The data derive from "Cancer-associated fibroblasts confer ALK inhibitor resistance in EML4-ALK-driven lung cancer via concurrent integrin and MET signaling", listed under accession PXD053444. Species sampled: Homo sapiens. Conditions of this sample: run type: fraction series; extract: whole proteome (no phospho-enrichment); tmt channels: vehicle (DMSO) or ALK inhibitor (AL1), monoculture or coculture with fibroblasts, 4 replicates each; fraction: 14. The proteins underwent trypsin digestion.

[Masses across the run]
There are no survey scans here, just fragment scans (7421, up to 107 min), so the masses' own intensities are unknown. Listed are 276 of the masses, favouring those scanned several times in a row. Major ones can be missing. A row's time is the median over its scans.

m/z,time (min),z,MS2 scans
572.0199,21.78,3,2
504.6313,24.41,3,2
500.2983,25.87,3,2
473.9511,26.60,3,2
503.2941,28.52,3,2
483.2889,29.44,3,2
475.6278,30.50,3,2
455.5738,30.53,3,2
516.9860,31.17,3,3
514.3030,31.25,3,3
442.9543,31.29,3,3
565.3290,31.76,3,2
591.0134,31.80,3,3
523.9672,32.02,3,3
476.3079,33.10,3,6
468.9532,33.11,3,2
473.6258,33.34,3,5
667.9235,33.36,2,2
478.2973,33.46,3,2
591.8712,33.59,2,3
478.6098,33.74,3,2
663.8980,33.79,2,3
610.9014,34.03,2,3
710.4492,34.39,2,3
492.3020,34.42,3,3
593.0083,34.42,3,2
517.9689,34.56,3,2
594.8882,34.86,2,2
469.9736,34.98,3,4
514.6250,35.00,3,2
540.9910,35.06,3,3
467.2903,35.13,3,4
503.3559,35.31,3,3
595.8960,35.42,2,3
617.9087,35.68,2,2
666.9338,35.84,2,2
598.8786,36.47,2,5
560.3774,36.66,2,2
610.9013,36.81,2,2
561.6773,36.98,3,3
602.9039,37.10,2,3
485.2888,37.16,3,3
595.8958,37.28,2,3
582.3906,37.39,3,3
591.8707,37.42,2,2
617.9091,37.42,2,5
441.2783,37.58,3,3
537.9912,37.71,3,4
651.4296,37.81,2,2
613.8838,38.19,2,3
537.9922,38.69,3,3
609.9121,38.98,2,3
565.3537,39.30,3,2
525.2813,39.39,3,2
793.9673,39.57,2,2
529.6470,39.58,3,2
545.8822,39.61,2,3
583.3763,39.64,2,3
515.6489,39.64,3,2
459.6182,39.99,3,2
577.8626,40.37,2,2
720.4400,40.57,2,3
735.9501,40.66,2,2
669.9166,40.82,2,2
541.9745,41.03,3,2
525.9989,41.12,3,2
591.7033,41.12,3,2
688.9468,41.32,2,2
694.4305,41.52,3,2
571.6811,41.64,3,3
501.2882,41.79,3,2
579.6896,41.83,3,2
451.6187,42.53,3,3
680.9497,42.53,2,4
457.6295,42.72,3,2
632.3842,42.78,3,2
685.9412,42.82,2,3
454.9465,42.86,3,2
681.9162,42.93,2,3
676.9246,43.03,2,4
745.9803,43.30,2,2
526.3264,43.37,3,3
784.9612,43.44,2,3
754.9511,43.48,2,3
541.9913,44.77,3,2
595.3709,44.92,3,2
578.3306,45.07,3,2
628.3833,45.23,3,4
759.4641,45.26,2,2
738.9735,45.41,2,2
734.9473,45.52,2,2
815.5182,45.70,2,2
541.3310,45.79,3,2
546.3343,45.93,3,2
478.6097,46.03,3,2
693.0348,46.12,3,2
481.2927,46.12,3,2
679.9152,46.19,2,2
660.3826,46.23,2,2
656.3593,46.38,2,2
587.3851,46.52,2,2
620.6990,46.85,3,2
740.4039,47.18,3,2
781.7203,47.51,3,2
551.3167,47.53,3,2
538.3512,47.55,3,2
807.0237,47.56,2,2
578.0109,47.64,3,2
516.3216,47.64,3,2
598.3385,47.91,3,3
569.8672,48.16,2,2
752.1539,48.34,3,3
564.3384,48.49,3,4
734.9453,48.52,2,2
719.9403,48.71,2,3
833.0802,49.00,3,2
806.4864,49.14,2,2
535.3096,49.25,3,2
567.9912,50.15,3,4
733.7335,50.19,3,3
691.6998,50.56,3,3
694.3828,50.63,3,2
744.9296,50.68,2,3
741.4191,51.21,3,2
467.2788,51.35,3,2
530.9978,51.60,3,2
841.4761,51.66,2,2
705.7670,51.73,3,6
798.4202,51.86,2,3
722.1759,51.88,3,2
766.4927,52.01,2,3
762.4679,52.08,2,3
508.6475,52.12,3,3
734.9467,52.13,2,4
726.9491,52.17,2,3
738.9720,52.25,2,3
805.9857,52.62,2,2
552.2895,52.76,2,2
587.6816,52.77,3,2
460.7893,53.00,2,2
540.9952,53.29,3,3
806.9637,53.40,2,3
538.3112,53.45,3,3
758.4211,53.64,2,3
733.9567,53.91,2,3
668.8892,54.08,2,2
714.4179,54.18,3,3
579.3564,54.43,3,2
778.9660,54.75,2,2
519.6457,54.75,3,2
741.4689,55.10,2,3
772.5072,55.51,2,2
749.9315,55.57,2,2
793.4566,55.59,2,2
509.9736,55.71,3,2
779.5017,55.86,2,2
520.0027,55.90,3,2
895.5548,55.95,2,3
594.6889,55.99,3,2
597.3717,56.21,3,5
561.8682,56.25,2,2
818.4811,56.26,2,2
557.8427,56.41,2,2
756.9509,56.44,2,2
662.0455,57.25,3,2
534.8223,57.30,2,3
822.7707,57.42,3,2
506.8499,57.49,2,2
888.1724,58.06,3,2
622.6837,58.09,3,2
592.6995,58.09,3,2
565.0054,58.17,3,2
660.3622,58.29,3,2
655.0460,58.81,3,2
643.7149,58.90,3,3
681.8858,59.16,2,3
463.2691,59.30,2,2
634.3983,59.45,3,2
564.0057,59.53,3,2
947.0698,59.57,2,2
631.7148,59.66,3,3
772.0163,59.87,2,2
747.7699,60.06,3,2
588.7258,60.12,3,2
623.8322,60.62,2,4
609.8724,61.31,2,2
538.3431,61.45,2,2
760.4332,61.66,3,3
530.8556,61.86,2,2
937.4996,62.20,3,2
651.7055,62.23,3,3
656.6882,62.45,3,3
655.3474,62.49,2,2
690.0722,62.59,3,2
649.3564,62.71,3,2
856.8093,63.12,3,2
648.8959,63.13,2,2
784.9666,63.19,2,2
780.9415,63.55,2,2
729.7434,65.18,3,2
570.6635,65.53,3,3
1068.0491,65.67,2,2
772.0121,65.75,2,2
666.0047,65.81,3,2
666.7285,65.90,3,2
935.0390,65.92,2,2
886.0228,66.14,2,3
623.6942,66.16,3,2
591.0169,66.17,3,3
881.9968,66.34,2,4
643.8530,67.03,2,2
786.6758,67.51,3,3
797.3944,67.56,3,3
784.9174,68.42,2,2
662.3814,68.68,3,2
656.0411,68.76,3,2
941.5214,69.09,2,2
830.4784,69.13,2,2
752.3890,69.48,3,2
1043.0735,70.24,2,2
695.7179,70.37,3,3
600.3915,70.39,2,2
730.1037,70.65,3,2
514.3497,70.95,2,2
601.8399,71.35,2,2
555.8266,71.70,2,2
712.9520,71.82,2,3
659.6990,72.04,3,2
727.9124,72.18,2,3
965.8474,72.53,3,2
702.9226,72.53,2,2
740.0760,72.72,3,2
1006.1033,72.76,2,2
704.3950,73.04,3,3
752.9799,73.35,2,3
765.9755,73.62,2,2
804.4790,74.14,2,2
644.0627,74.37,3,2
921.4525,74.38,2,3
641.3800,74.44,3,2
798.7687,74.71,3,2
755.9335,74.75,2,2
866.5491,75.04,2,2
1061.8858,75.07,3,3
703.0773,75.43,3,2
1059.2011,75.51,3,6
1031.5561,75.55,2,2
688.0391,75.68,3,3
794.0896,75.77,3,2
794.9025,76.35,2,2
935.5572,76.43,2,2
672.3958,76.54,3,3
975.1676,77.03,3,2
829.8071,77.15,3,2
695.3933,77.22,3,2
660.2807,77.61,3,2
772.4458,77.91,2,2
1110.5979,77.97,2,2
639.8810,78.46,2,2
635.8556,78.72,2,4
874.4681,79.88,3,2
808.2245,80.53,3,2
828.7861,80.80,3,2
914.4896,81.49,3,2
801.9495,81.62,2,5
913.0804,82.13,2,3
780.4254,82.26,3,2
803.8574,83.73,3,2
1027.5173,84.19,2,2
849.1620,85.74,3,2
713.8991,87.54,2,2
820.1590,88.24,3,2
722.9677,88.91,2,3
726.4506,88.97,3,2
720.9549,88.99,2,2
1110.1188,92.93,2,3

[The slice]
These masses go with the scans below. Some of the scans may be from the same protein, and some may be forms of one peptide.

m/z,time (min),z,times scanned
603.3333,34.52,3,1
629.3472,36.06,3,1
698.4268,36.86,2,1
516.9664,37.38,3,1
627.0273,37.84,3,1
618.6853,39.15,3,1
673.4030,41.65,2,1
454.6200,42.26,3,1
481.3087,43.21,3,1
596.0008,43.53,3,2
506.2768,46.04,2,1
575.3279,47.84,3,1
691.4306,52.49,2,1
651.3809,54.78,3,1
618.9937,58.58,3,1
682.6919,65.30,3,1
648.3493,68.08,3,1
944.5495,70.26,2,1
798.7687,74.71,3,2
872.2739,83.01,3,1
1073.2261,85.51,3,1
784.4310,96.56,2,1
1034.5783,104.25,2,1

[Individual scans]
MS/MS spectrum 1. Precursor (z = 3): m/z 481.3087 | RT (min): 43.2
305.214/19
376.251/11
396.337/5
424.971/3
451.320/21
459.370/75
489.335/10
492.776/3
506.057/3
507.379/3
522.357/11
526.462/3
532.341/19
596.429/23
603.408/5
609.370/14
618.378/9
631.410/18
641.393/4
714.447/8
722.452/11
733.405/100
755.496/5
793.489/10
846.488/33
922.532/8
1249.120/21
Peptide call: no confident match

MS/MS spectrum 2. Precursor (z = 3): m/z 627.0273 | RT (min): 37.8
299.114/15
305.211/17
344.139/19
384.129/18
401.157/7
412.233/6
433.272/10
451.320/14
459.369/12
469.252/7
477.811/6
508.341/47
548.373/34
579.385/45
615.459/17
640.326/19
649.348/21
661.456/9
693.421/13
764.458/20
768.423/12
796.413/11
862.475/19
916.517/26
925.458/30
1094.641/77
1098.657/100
Peptide call: (tmtpro)-QTDFEHRIPK(tmtpro), probability 0.99
Fragment ions:
299.114/15 ?
305.211/17 ?
344.139/19 ?
384.129/18 ?
401.157/7 ?
412.233/6 ?
433.272/10 b1
451.320/14 y1
459.369/12 ?
469.252/7 ?
477.811/6 y5^2
508.341/47 ?
548.373/34 y2
579.385/45 ?
615.459/17 ?
640.326/19 ?
649.348/21 b3
661.456/9 y3
693.421/13 ?
764.458/20 ?
768.423/12 a4
796.413/11 b4
862.475/19 ?
916.517/26 ?
925.458/30 b5
1094.641/77 ?
1098.657/100 ?

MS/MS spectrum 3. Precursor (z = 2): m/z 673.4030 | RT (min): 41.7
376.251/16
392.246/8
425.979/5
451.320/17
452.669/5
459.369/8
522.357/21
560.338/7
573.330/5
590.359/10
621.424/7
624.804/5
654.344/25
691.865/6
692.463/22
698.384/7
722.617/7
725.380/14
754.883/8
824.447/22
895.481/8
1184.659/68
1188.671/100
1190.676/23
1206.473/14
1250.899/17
Peptide call: (tmtpro)-AYDAVAK(tmtpro), probability 0.98
Fragment ions:
376.251/16 b1
392.246/8 ?
425.979/5 ?
451.320/17 y1
452.669/5 ?
459.369/8 ?
522.357/21 y2
560.338/7 ?
573.330/5 ?
590.359/10 ?
621.424/7 y3
624.804/5 ?
654.344/25 b3
691.865/6 ?
692.463/22 y4
698.384/7 ?
722.617/7 ?
725.380/14 b4
754.883/8 ?
824.447/22 b5
895.481/8 b6
1184.659/68 ?
1188.671/100 ?
1190.676/23 ?
1206.473/14 ?
1250.899/17 ?

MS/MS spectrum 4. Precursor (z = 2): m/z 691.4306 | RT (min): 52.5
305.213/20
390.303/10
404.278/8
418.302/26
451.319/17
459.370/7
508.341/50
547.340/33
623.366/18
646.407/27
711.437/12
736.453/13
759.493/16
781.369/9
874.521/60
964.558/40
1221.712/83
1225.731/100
Peptide call: (tmtpro)-IEVIDGK(tmtpro), probability 0.50; or (tmtpro)-LEVLDGK(tmtpro), probability 0.50
The sequence fits with Ile and with Leu.
Fragment ions, assuming the first:
305.213/20 cleaved tag
390.303/10 a1
404.278/8 ?
418.302/26 b1
451.319/17 y1
459.370/7 ?
508.341/50 y2
547.340/33 b2
623.366/18 y3
646.407/27 b3
711.437/12 ?
736.453/13 y4
759.493/16 b4
781.369/9 ?
874.521/60 b5
964.558/40 y6
1221.712/83 ?
1225.731/100 ?

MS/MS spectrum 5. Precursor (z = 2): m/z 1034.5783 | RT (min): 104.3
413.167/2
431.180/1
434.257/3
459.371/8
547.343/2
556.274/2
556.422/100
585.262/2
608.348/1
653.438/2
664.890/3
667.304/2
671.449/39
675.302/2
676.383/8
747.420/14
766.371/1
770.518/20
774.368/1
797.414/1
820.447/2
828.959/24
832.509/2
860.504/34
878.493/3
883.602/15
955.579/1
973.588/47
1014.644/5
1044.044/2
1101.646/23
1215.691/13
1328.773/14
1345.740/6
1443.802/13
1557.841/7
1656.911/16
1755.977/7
Peptide call: no confident match

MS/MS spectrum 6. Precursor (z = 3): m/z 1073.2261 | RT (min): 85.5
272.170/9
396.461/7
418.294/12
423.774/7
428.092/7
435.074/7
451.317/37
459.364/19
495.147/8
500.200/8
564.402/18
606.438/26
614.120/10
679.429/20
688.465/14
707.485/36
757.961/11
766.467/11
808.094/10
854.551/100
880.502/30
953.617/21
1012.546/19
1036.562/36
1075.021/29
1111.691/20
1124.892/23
Peptide call: no reliable match

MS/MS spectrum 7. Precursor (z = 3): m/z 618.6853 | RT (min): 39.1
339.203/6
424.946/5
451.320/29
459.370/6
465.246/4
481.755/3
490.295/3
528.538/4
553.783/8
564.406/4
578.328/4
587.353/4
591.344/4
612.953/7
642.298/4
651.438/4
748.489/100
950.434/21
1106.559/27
Peptide call: (tmtpro)-C(cam)LQREDPSLK(tmtpro), probability 0.99
Fragment ions:
339.203/6 ?
424.946/5 ?
451.320/29 y1
459.370/6 ?
465.246/4 b1
481.755/3 ?
490.295/3 ?
528.538/4 ?
553.783/8 b6^2
564.406/4 y2
578.328/4 b2
587.353/4 ?
591.344/4 ?
612.953/7 ?
642.298/4 ?
651.438/4 y3
748.489/100 y4
950.434/21 ?
1106.559/27 b6

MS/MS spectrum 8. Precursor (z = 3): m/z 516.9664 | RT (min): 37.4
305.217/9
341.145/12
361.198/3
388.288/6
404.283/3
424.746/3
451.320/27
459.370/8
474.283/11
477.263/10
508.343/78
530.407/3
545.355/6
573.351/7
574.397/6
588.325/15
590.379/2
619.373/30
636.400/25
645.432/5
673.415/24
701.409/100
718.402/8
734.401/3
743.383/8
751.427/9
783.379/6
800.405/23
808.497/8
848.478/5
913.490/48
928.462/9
Peptide call: IGFRVQPDQGK(tmtpro), probability 0.99
Fragment ions:
305.217/9 cleaved tag
341.145/12 int QPD
361.198/3 int GFR
388.288/6 ?
404.283/3 ?
424.746/3 y5^2
451.320/27 y1
459.370/8 ?
474.283/11 b4
477.263/10 ?
508.343/78 y2
530.407/3 ?
545.355/6 a5
573.351/7 b5
574.397/6 ?
588.325/15 ?
590.379/2 ?
619.373/30 y3-NH3
636.400/25 y3
645.432/5 ?
673.415/24 a6
701.409/100 b6
718.402/8 y10^2
734.401/3 y4-NH3
743.383/8 ?
751.427/9 y4
783.379/6 ?
800.405/23 ?
808.497/8 ?
848.478/5 y5
913.490/48 b8
928.462/9 ?

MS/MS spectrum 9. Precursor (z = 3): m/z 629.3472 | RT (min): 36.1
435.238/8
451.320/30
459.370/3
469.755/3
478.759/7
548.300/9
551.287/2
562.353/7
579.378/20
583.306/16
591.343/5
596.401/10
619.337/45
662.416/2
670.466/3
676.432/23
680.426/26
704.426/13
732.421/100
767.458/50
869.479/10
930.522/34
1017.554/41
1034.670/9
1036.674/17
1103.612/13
Peptide call: (tmtpro)-ENALHSYSTQK(tmtpro), probability 0.99
Fragment ions:
435.238/8 ?
451.320/30 y1
459.370/3 ?
469.755/3 b6-H2O^2
478.759/7 b6^2
548.300/9 b2
551.287/2 b7-H2O^2
562.353/7 y2-NH3
579.378/20 y2
583.306/16 ?
591.343/5 a3
596.401/10 ?
619.337/45 b3
662.416/2 y3-H2O
670.466/3 ?
676.432/23 ?
680.426/26 y3
704.426/13 a4
732.421/100 b4
767.458/50 y4
869.479/10 b5
930.522/34 y5
1017.554/41 y6
1034.670/9 ?
1036.674/17 ?
1103.612/13 ?

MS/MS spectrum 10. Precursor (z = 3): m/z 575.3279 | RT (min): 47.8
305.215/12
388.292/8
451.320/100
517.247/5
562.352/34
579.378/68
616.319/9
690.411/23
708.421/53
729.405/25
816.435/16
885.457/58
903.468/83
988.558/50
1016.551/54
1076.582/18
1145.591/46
Peptide call: SSWRVISSIEQK(tmtpro), probability 0.99
Fragment ions:
305.215/12 cleaved tag
388.292/8 ?
451.320/100 y1
517.247/5 b4
562.352/34 y2-NH3
579.378/68 y2
616.319/9 b5
690.411/23 y3-H2O
708.421/53 y3
729.405/25 b6
816.435/16 b7
885.457/58 b8-H2O
903.468/83 b8
988.558/50 a9
1016.551/54 b9
1076.582/18 ?
1145.591/46 b10

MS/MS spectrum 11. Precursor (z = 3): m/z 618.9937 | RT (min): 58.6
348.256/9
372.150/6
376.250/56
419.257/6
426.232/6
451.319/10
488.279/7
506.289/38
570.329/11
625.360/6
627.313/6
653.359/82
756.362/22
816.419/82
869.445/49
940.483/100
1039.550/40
Peptide call: (tmtpro)-NSFYVALERVSHE, probability 0.99
Fragment ions:
348.256/9 ?
372.150/6 y3
376.250/56 ?
419.257/6 b1
426.232/6 ?
451.319/10 ?
488.279/7 b2-H2O
506.289/38 b2
570.329/11 ?
625.360/6 a3
627.313/6 y5
653.359/82 b3
756.362/22 y6
816.419/82 b4
869.445/49 y7
940.483/100 y8
1039.550/40 y9

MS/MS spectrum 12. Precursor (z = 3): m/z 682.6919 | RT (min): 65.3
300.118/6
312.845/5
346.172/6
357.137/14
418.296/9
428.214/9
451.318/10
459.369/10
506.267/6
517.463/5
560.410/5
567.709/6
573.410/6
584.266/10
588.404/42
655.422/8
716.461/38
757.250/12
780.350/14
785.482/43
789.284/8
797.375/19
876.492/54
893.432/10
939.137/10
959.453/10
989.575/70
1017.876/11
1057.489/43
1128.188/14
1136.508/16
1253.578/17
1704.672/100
Peptide call: (tmtpro)-LGLQC(cam)LPSDGVQNVNQ, probability 0.90
Fragment ions:
300.118/6 int PSD
312.845/5 ?
346.172/6 ?
357.137/14 int PSDG
418.296/9 b1
428.214/9 ?
451.318/10 ?
459.369/10 ?
506.267/6 ?
517.463/5 ?
560.410/5 a3
567.709/6 ?
573.410/6 ?
584.266/10 int PSDGVQ
588.404/42 b3
655.422/8 ?
716.461/38 b4
757.250/12 ?
780.350/14 ?
785.482/43 ?
789.284/8 ?
797.375/19 ?
876.492/54 b5
893.432/10 ?
939.137/10 ?
959.453/10 ?
989.575/70 b6
1017.876/11 ?
1057.489/43 y10
1128.188/14 ?
1136.508/16 ?
1253.578/17 ?
1704.672/100 ?

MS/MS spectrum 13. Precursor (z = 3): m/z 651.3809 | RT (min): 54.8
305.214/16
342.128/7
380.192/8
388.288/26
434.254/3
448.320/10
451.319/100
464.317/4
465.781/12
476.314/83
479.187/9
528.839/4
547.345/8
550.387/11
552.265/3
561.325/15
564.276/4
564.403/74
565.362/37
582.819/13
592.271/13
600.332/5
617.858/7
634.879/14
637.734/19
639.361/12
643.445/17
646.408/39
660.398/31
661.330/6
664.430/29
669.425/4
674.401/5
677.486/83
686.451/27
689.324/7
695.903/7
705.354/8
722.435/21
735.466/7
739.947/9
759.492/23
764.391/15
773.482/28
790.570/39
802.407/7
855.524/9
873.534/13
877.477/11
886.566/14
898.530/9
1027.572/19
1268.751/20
Peptide call: (tmtpro)-ELVLNGADTAVNK(tmtpro), probability 0.99
Fragment ions:
305.214/16 cleaved tag
342.128/7 ?
380.192/8 ?
388.288/26 ?
434.254/3 b1
448.320/10 ?
451.319/100 y1
464.317/4 ?
465.781/12 ?
476.314/83 ?
479.187/9 ?
528.839/4 ?
547.345/8 b2
550.387/11 ?
552.265/3 ?
561.325/15 ?
564.276/4 ?
564.403/74 ?
565.362/37 y2
582.819/13 ?
592.271/13 ?
600.332/5 ?
617.858/7 ?
634.879/14 ?
637.734/19 ?
639.361/12 ?
643.445/17 ?
646.408/39 b3
660.398/31 ?
661.330/6 ?
664.430/29 y3
669.425/4 ?
674.401/5 ?
677.486/83 ?
686.451/27 ?
689.324/7 ?
695.903/7 ?
705.354/8 ?
722.435/21 ?
735.466/7 y4
739.947/9 ?
759.492/23 b4
764.391/15 ?
773.482/28 ?
790.570/39 ?
802.407/7 ?
855.524/9 b5-H2O
873.534/13 b5
877.477/11 ?
886.566/14 ?
898.530/9 ?
1027.572/19 ?
1268.751/20 ?

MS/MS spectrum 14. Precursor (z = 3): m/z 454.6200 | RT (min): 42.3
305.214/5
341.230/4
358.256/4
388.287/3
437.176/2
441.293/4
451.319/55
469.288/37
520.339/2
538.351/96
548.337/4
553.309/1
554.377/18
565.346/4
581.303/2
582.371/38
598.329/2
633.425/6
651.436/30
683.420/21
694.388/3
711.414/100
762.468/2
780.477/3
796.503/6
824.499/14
Peptide call: ARLQLELSK(tmtpro), probability 0.99
Fragment ions:
305.214/5 cleaved tag
341.230/4 b3
358.256/4 ?
388.287/3 ?
437.176/2 ?
441.293/4 a4
451.319/55 y1
469.288/37 b4
520.339/2 y2-H2O
538.351/96 y2
548.337/4 ?
553.309/1 ?
554.377/18 a5
565.346/4 b5-NH3
581.303/2 ?
582.371/38 b5
598.329/2 ?
633.425/6 y3-H2O
651.436/30 y3
683.420/21 a6
694.388/3 b6-NH3
711.414/100 b6
762.468/2 y4-H2O
780.477/3 y4
796.503/6 a7
824.499/14 b7

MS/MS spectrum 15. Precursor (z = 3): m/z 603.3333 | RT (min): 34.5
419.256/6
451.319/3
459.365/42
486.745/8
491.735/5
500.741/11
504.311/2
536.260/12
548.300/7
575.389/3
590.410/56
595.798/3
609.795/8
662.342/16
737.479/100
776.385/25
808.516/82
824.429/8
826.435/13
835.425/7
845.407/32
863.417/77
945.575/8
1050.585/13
Peptide call: unknown

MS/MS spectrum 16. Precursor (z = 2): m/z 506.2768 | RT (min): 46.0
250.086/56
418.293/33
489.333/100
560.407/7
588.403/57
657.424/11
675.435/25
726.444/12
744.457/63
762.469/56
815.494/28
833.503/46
Peptide call: (tmtpro)-LAVSSAC(cam), probability 0.99
Fragment ions:
250.086/56 y2
418.293/33 b1
489.333/100 b2
560.407/7 a3
588.403/57 b3
657.424/11 b4-H2O
675.435/25 b4
726.444/12 ?
744.457/63 b5-H2O
762.469/56 b5
815.494/28 b6-H2O
833.503/46 b6

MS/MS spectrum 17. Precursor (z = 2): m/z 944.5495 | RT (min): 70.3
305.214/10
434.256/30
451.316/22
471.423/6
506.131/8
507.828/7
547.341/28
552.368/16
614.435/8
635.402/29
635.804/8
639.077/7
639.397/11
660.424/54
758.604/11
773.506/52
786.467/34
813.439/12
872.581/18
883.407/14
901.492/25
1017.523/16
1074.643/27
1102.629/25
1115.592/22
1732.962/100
Peptide call: (tmtpro)-EILLVDDFSTK(tmtpro), probability 0.99
Fragment ions:
305.214/10 cleaved tag
434.256/30 b1
451.316/22 y1
471.423/6 ?
506.131/8 ?
507.828/7 ?
547.341/28 b2
552.368/16 y2
614.435/8 ?
635.402/29 ?
635.804/8 ?
639.077/7 ?
639.397/11 y3
660.424/54 b3
758.604/11 ?
773.506/52 b4
786.467/34 y4
813.439/12 ?
872.581/18 b5
883.407/14 ?
901.492/25 y5
1017.523/16 ?
1074.643/27 ?
1102.629/25 b7
1115.592/22 y7
1732.962/100 ?

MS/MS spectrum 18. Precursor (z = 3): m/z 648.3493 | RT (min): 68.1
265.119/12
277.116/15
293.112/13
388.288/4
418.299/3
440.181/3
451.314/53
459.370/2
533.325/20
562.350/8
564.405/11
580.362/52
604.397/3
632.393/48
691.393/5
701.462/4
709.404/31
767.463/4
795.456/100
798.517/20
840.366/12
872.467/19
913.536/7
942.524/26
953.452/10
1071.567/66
Peptide call: (tmtpro)-LDVYFEYEEK(tmtpro), probability 0.99
Fragment ions:
265.119/12 int EY-CO
277.116/15 int FE
293.112/13 int EY
388.288/4 ?
418.299/3 b1
440.181/3 int YFE
451.314/53 ?
459.370/2 ?
533.325/20 b2
562.350/8 y2-H2O
564.405/11 ?
580.362/52 y2
604.397/3 a3
632.393/48 b3
691.393/5 y3-H2O
701.462/4 ?
709.404/31 y3
767.463/4 a4
795.456/100 b4
798.517/20 ?
840.366/12 ?
872.467/19 y4
913.536/7 ?
942.524/26 b5
953.452/10 ?
1071.567/66 b6

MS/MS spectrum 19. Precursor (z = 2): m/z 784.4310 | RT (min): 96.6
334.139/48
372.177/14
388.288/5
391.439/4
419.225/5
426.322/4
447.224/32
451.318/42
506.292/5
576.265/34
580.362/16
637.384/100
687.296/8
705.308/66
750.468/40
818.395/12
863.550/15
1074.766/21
Peptide call: (ac)-SGFLEELLGEK(tmtpro), probability 0.99
Fragment ions:
334.139/48 b3
372.177/14 int LEE
388.288/5 ?
391.439/4 ?
419.225/5 a4
426.322/4 ?
447.224/32 b4
451.318/42 y1
506.292/5 ?
576.265/34 b5
580.362/16 y2
637.384/100 y3
687.296/8 b6-H2O
705.308/66 b6
750.468/40 y4
818.395/12 b7
863.550/15 y5
1074.766/21 ?

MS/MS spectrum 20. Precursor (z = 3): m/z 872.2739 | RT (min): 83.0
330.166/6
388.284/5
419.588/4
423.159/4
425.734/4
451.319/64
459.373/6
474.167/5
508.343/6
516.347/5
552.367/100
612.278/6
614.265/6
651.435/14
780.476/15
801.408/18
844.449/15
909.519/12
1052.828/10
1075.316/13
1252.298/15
Peptide call: no peptide assigned

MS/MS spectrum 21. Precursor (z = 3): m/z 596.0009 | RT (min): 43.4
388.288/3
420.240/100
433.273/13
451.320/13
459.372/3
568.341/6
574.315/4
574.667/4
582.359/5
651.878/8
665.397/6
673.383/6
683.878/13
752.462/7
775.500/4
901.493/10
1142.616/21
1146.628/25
Peptide call: (tmtpro)-DPGVLDRM(ox)MK(tmtpro), probability 0.90; or (tmtpro)-DPGVLDRMM(ox)K(tmtpro), probability 0.05
The fragments leave the site open.
Fragment ions, assuming the first:
388.288/3 ?
420.240/100 b1
433.273/13 ?
451.320/13 y1
459.372/3 ?
568.341/6 ?
574.315/4 b3
574.667/4 precursor-CH4SO^3
582.359/5 y2
651.878/8 y9-CH4SO^2
665.397/6 y3-CH4SO
673.383/6 b4
683.878/13 y9^2
752.462/7 ?
775.500/4 ?
901.493/10 b6
1142.616/21 ?
1146.628/25 ?

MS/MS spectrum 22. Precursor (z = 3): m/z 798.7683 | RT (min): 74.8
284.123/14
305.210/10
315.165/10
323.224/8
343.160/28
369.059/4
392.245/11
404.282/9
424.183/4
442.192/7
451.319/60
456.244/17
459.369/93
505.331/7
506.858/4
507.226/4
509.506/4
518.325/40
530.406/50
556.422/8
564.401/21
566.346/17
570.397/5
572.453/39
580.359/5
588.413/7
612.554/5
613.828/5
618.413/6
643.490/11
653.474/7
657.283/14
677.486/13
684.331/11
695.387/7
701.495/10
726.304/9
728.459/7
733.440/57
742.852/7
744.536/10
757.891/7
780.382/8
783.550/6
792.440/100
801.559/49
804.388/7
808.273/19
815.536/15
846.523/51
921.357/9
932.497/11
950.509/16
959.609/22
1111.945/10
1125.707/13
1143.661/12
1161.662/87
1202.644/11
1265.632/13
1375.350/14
Peptide call: (tmtpro)-SLLDIISDPDAGTPEDK(tmtpro), probability 0.99
Fragment ions:
284.123/14 int PDA
305.210/10 ?
315.165/10 ?
323.224/8 ?
343.160/28 ?
369.059/4 ?
392.245/11 b1
404.282/9 ?
424.183/4 ?
442.192/7 int PDAGT
451.319/60 y1
456.244/17 ?
459.369/93 ?
505.331/7 b2
506.858/4 ?
507.226/4 ?
509.506/4 ?
518.325/40 ?
530.406/50 ?
556.422/8 ?
564.401/21 ?
566.346/17 y2
570.397/5 ?
572.453/39 ?
580.359/5 ?
588.413/7 ?
612.554/5 ?
613.828/5 ?
618.413/6 b3
643.490/11 ?
653.474/7 ?
657.283/14 ?
677.486/13 ?
684.331/11 ?
695.387/7 y3
701.495/10 ?
726.304/9 ?
728.459/7 ?
733.440/57 b4
742.852/7 ?
744.536/10 ?
757.891/7 ?
780.382/8 ?
783.550/6 ?
792.440/100 y4
801.559/49 ?
804.388/7 ?
808.273/19 ?
815.536/15 ?
846.523/51 b5
921.357/9 ?
932.497/11 y6-H2O
950.509/16 y6
959.609/22 b6
1111.945/10 ?
1125.707/13 ?
1143.661/12 b8-H2O
1161.662/87 b8
1202.644/11 ?
1265.632/13 ?
1375.350/14 ?

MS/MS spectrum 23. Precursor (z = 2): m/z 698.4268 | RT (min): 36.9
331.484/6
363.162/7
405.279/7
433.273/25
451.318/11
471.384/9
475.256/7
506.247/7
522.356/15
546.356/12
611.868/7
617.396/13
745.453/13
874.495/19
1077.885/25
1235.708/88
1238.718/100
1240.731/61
Peptide call: (tmtpro)-QLAQEAK(tmtpro), probability 0.85; or (tmtpro)-IQAGAEAK(tmtpro), probability 0.10
More than one sequence is compatible with the scan.
Fragment ions, assuming the first:
331.484/6 ?
363.162/7 ?
405.279/7 a1
433.273/25 b1
451.318/11 y1
471.384/9 ?
475.256/7 ?
506.247/7 ?
522.356/15 y2
546.356/12 b2
611.868/7 ?
617.396/13 b3
745.453/13 b4
874.495/19 b5
1077.885/25 ?
1235.708/88 ?
1238.718/100 ?
1240.731/61 ?

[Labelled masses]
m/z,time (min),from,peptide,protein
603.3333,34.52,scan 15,no label,-
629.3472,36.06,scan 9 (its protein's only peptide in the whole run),(tmtpro)-ENALHSYSTQK(tmtpro),TRIOBP (rests on one peptide)
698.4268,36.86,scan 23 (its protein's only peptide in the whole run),(tmtpro)-QLAQEAK(tmtpro),FMNL3 (rests on one peptide)
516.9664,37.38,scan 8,IGFRVQPDQGK(tmtpro),GALNT5
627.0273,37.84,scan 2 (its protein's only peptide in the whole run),(tmtpro)-QTDFEHRIPK(tmtpro),PFKP (or a close relative) (rests on one peptide)
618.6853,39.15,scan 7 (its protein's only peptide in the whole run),(tmtpro)-C(cam)LQREDPSLK(tmtpro),GFM2 (rests on one peptide)
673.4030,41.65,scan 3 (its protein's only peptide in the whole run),(tmtpro)-AYDAVAK(tmtpro),ZC3H7A (rests on one peptide)
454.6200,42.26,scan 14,ARLQLELSK(tmtpro),LMNA
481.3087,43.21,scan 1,no label,-
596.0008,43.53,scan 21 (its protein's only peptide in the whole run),(tmtpro)-DPGVLDRM(ox)MK(tmtpro) (site uncertain),S100A11 (rests on one peptide)
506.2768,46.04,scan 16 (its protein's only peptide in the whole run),(tmtpro)-LAVSSAC(cam),SEC23B (rests on one peptide)
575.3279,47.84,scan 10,SSWRVISSIEQK(tmtpro),YWHAH (or a close relative)
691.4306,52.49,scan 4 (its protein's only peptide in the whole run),(tmtpro)-IEVIDGK(tmtpro) (I or L uncertain),HOMER2 (or a close relative) (rests on one peptide)
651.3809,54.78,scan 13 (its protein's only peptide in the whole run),(tmtpro)-ELVLNGADTAVNK(tmtpro),HERC4 (rests on one peptide)
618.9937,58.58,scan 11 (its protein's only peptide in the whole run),(tmtpro)-NSFYVALERVSHE,RABIF (rests on one peptide)
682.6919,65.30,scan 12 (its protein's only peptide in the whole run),(tmtpro)-LGLQC(cam)LPSDGVQNVNQ,SLC19A1 (rests on one peptide)
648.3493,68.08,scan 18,(tmtpro)-LDVYFEYEEK(tmtpro),SCFD1
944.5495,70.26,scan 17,(tmtpro)-EILLVDDFSTK(tmtpro),GALNT5
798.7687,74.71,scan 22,(tmtpro)-SLLDIISDPDAGTPEDK(tmtpro),SCFD1
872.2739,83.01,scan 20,no label,-
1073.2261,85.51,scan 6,no label,-
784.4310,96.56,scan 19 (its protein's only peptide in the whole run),(ac)-SGFLEELLGEK(tmtpro),NXN (rests on one peptide)
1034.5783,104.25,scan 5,no label,-

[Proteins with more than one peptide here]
- Scans 8 and 17: 2 peptides of Polypeptide N-acetylgalactosaminyltransferase 5 (GALNT5, Q7Z7M9). These scans cover residues 55-65 and 530-540 of its 940 residues.
- Scans 18 and 22: 2 peptides of Sec1 family domain-containing protein 1 (SCFD1, Q8WVM8). These scans cover residues 418-427 and 437-453 of its 642 residues.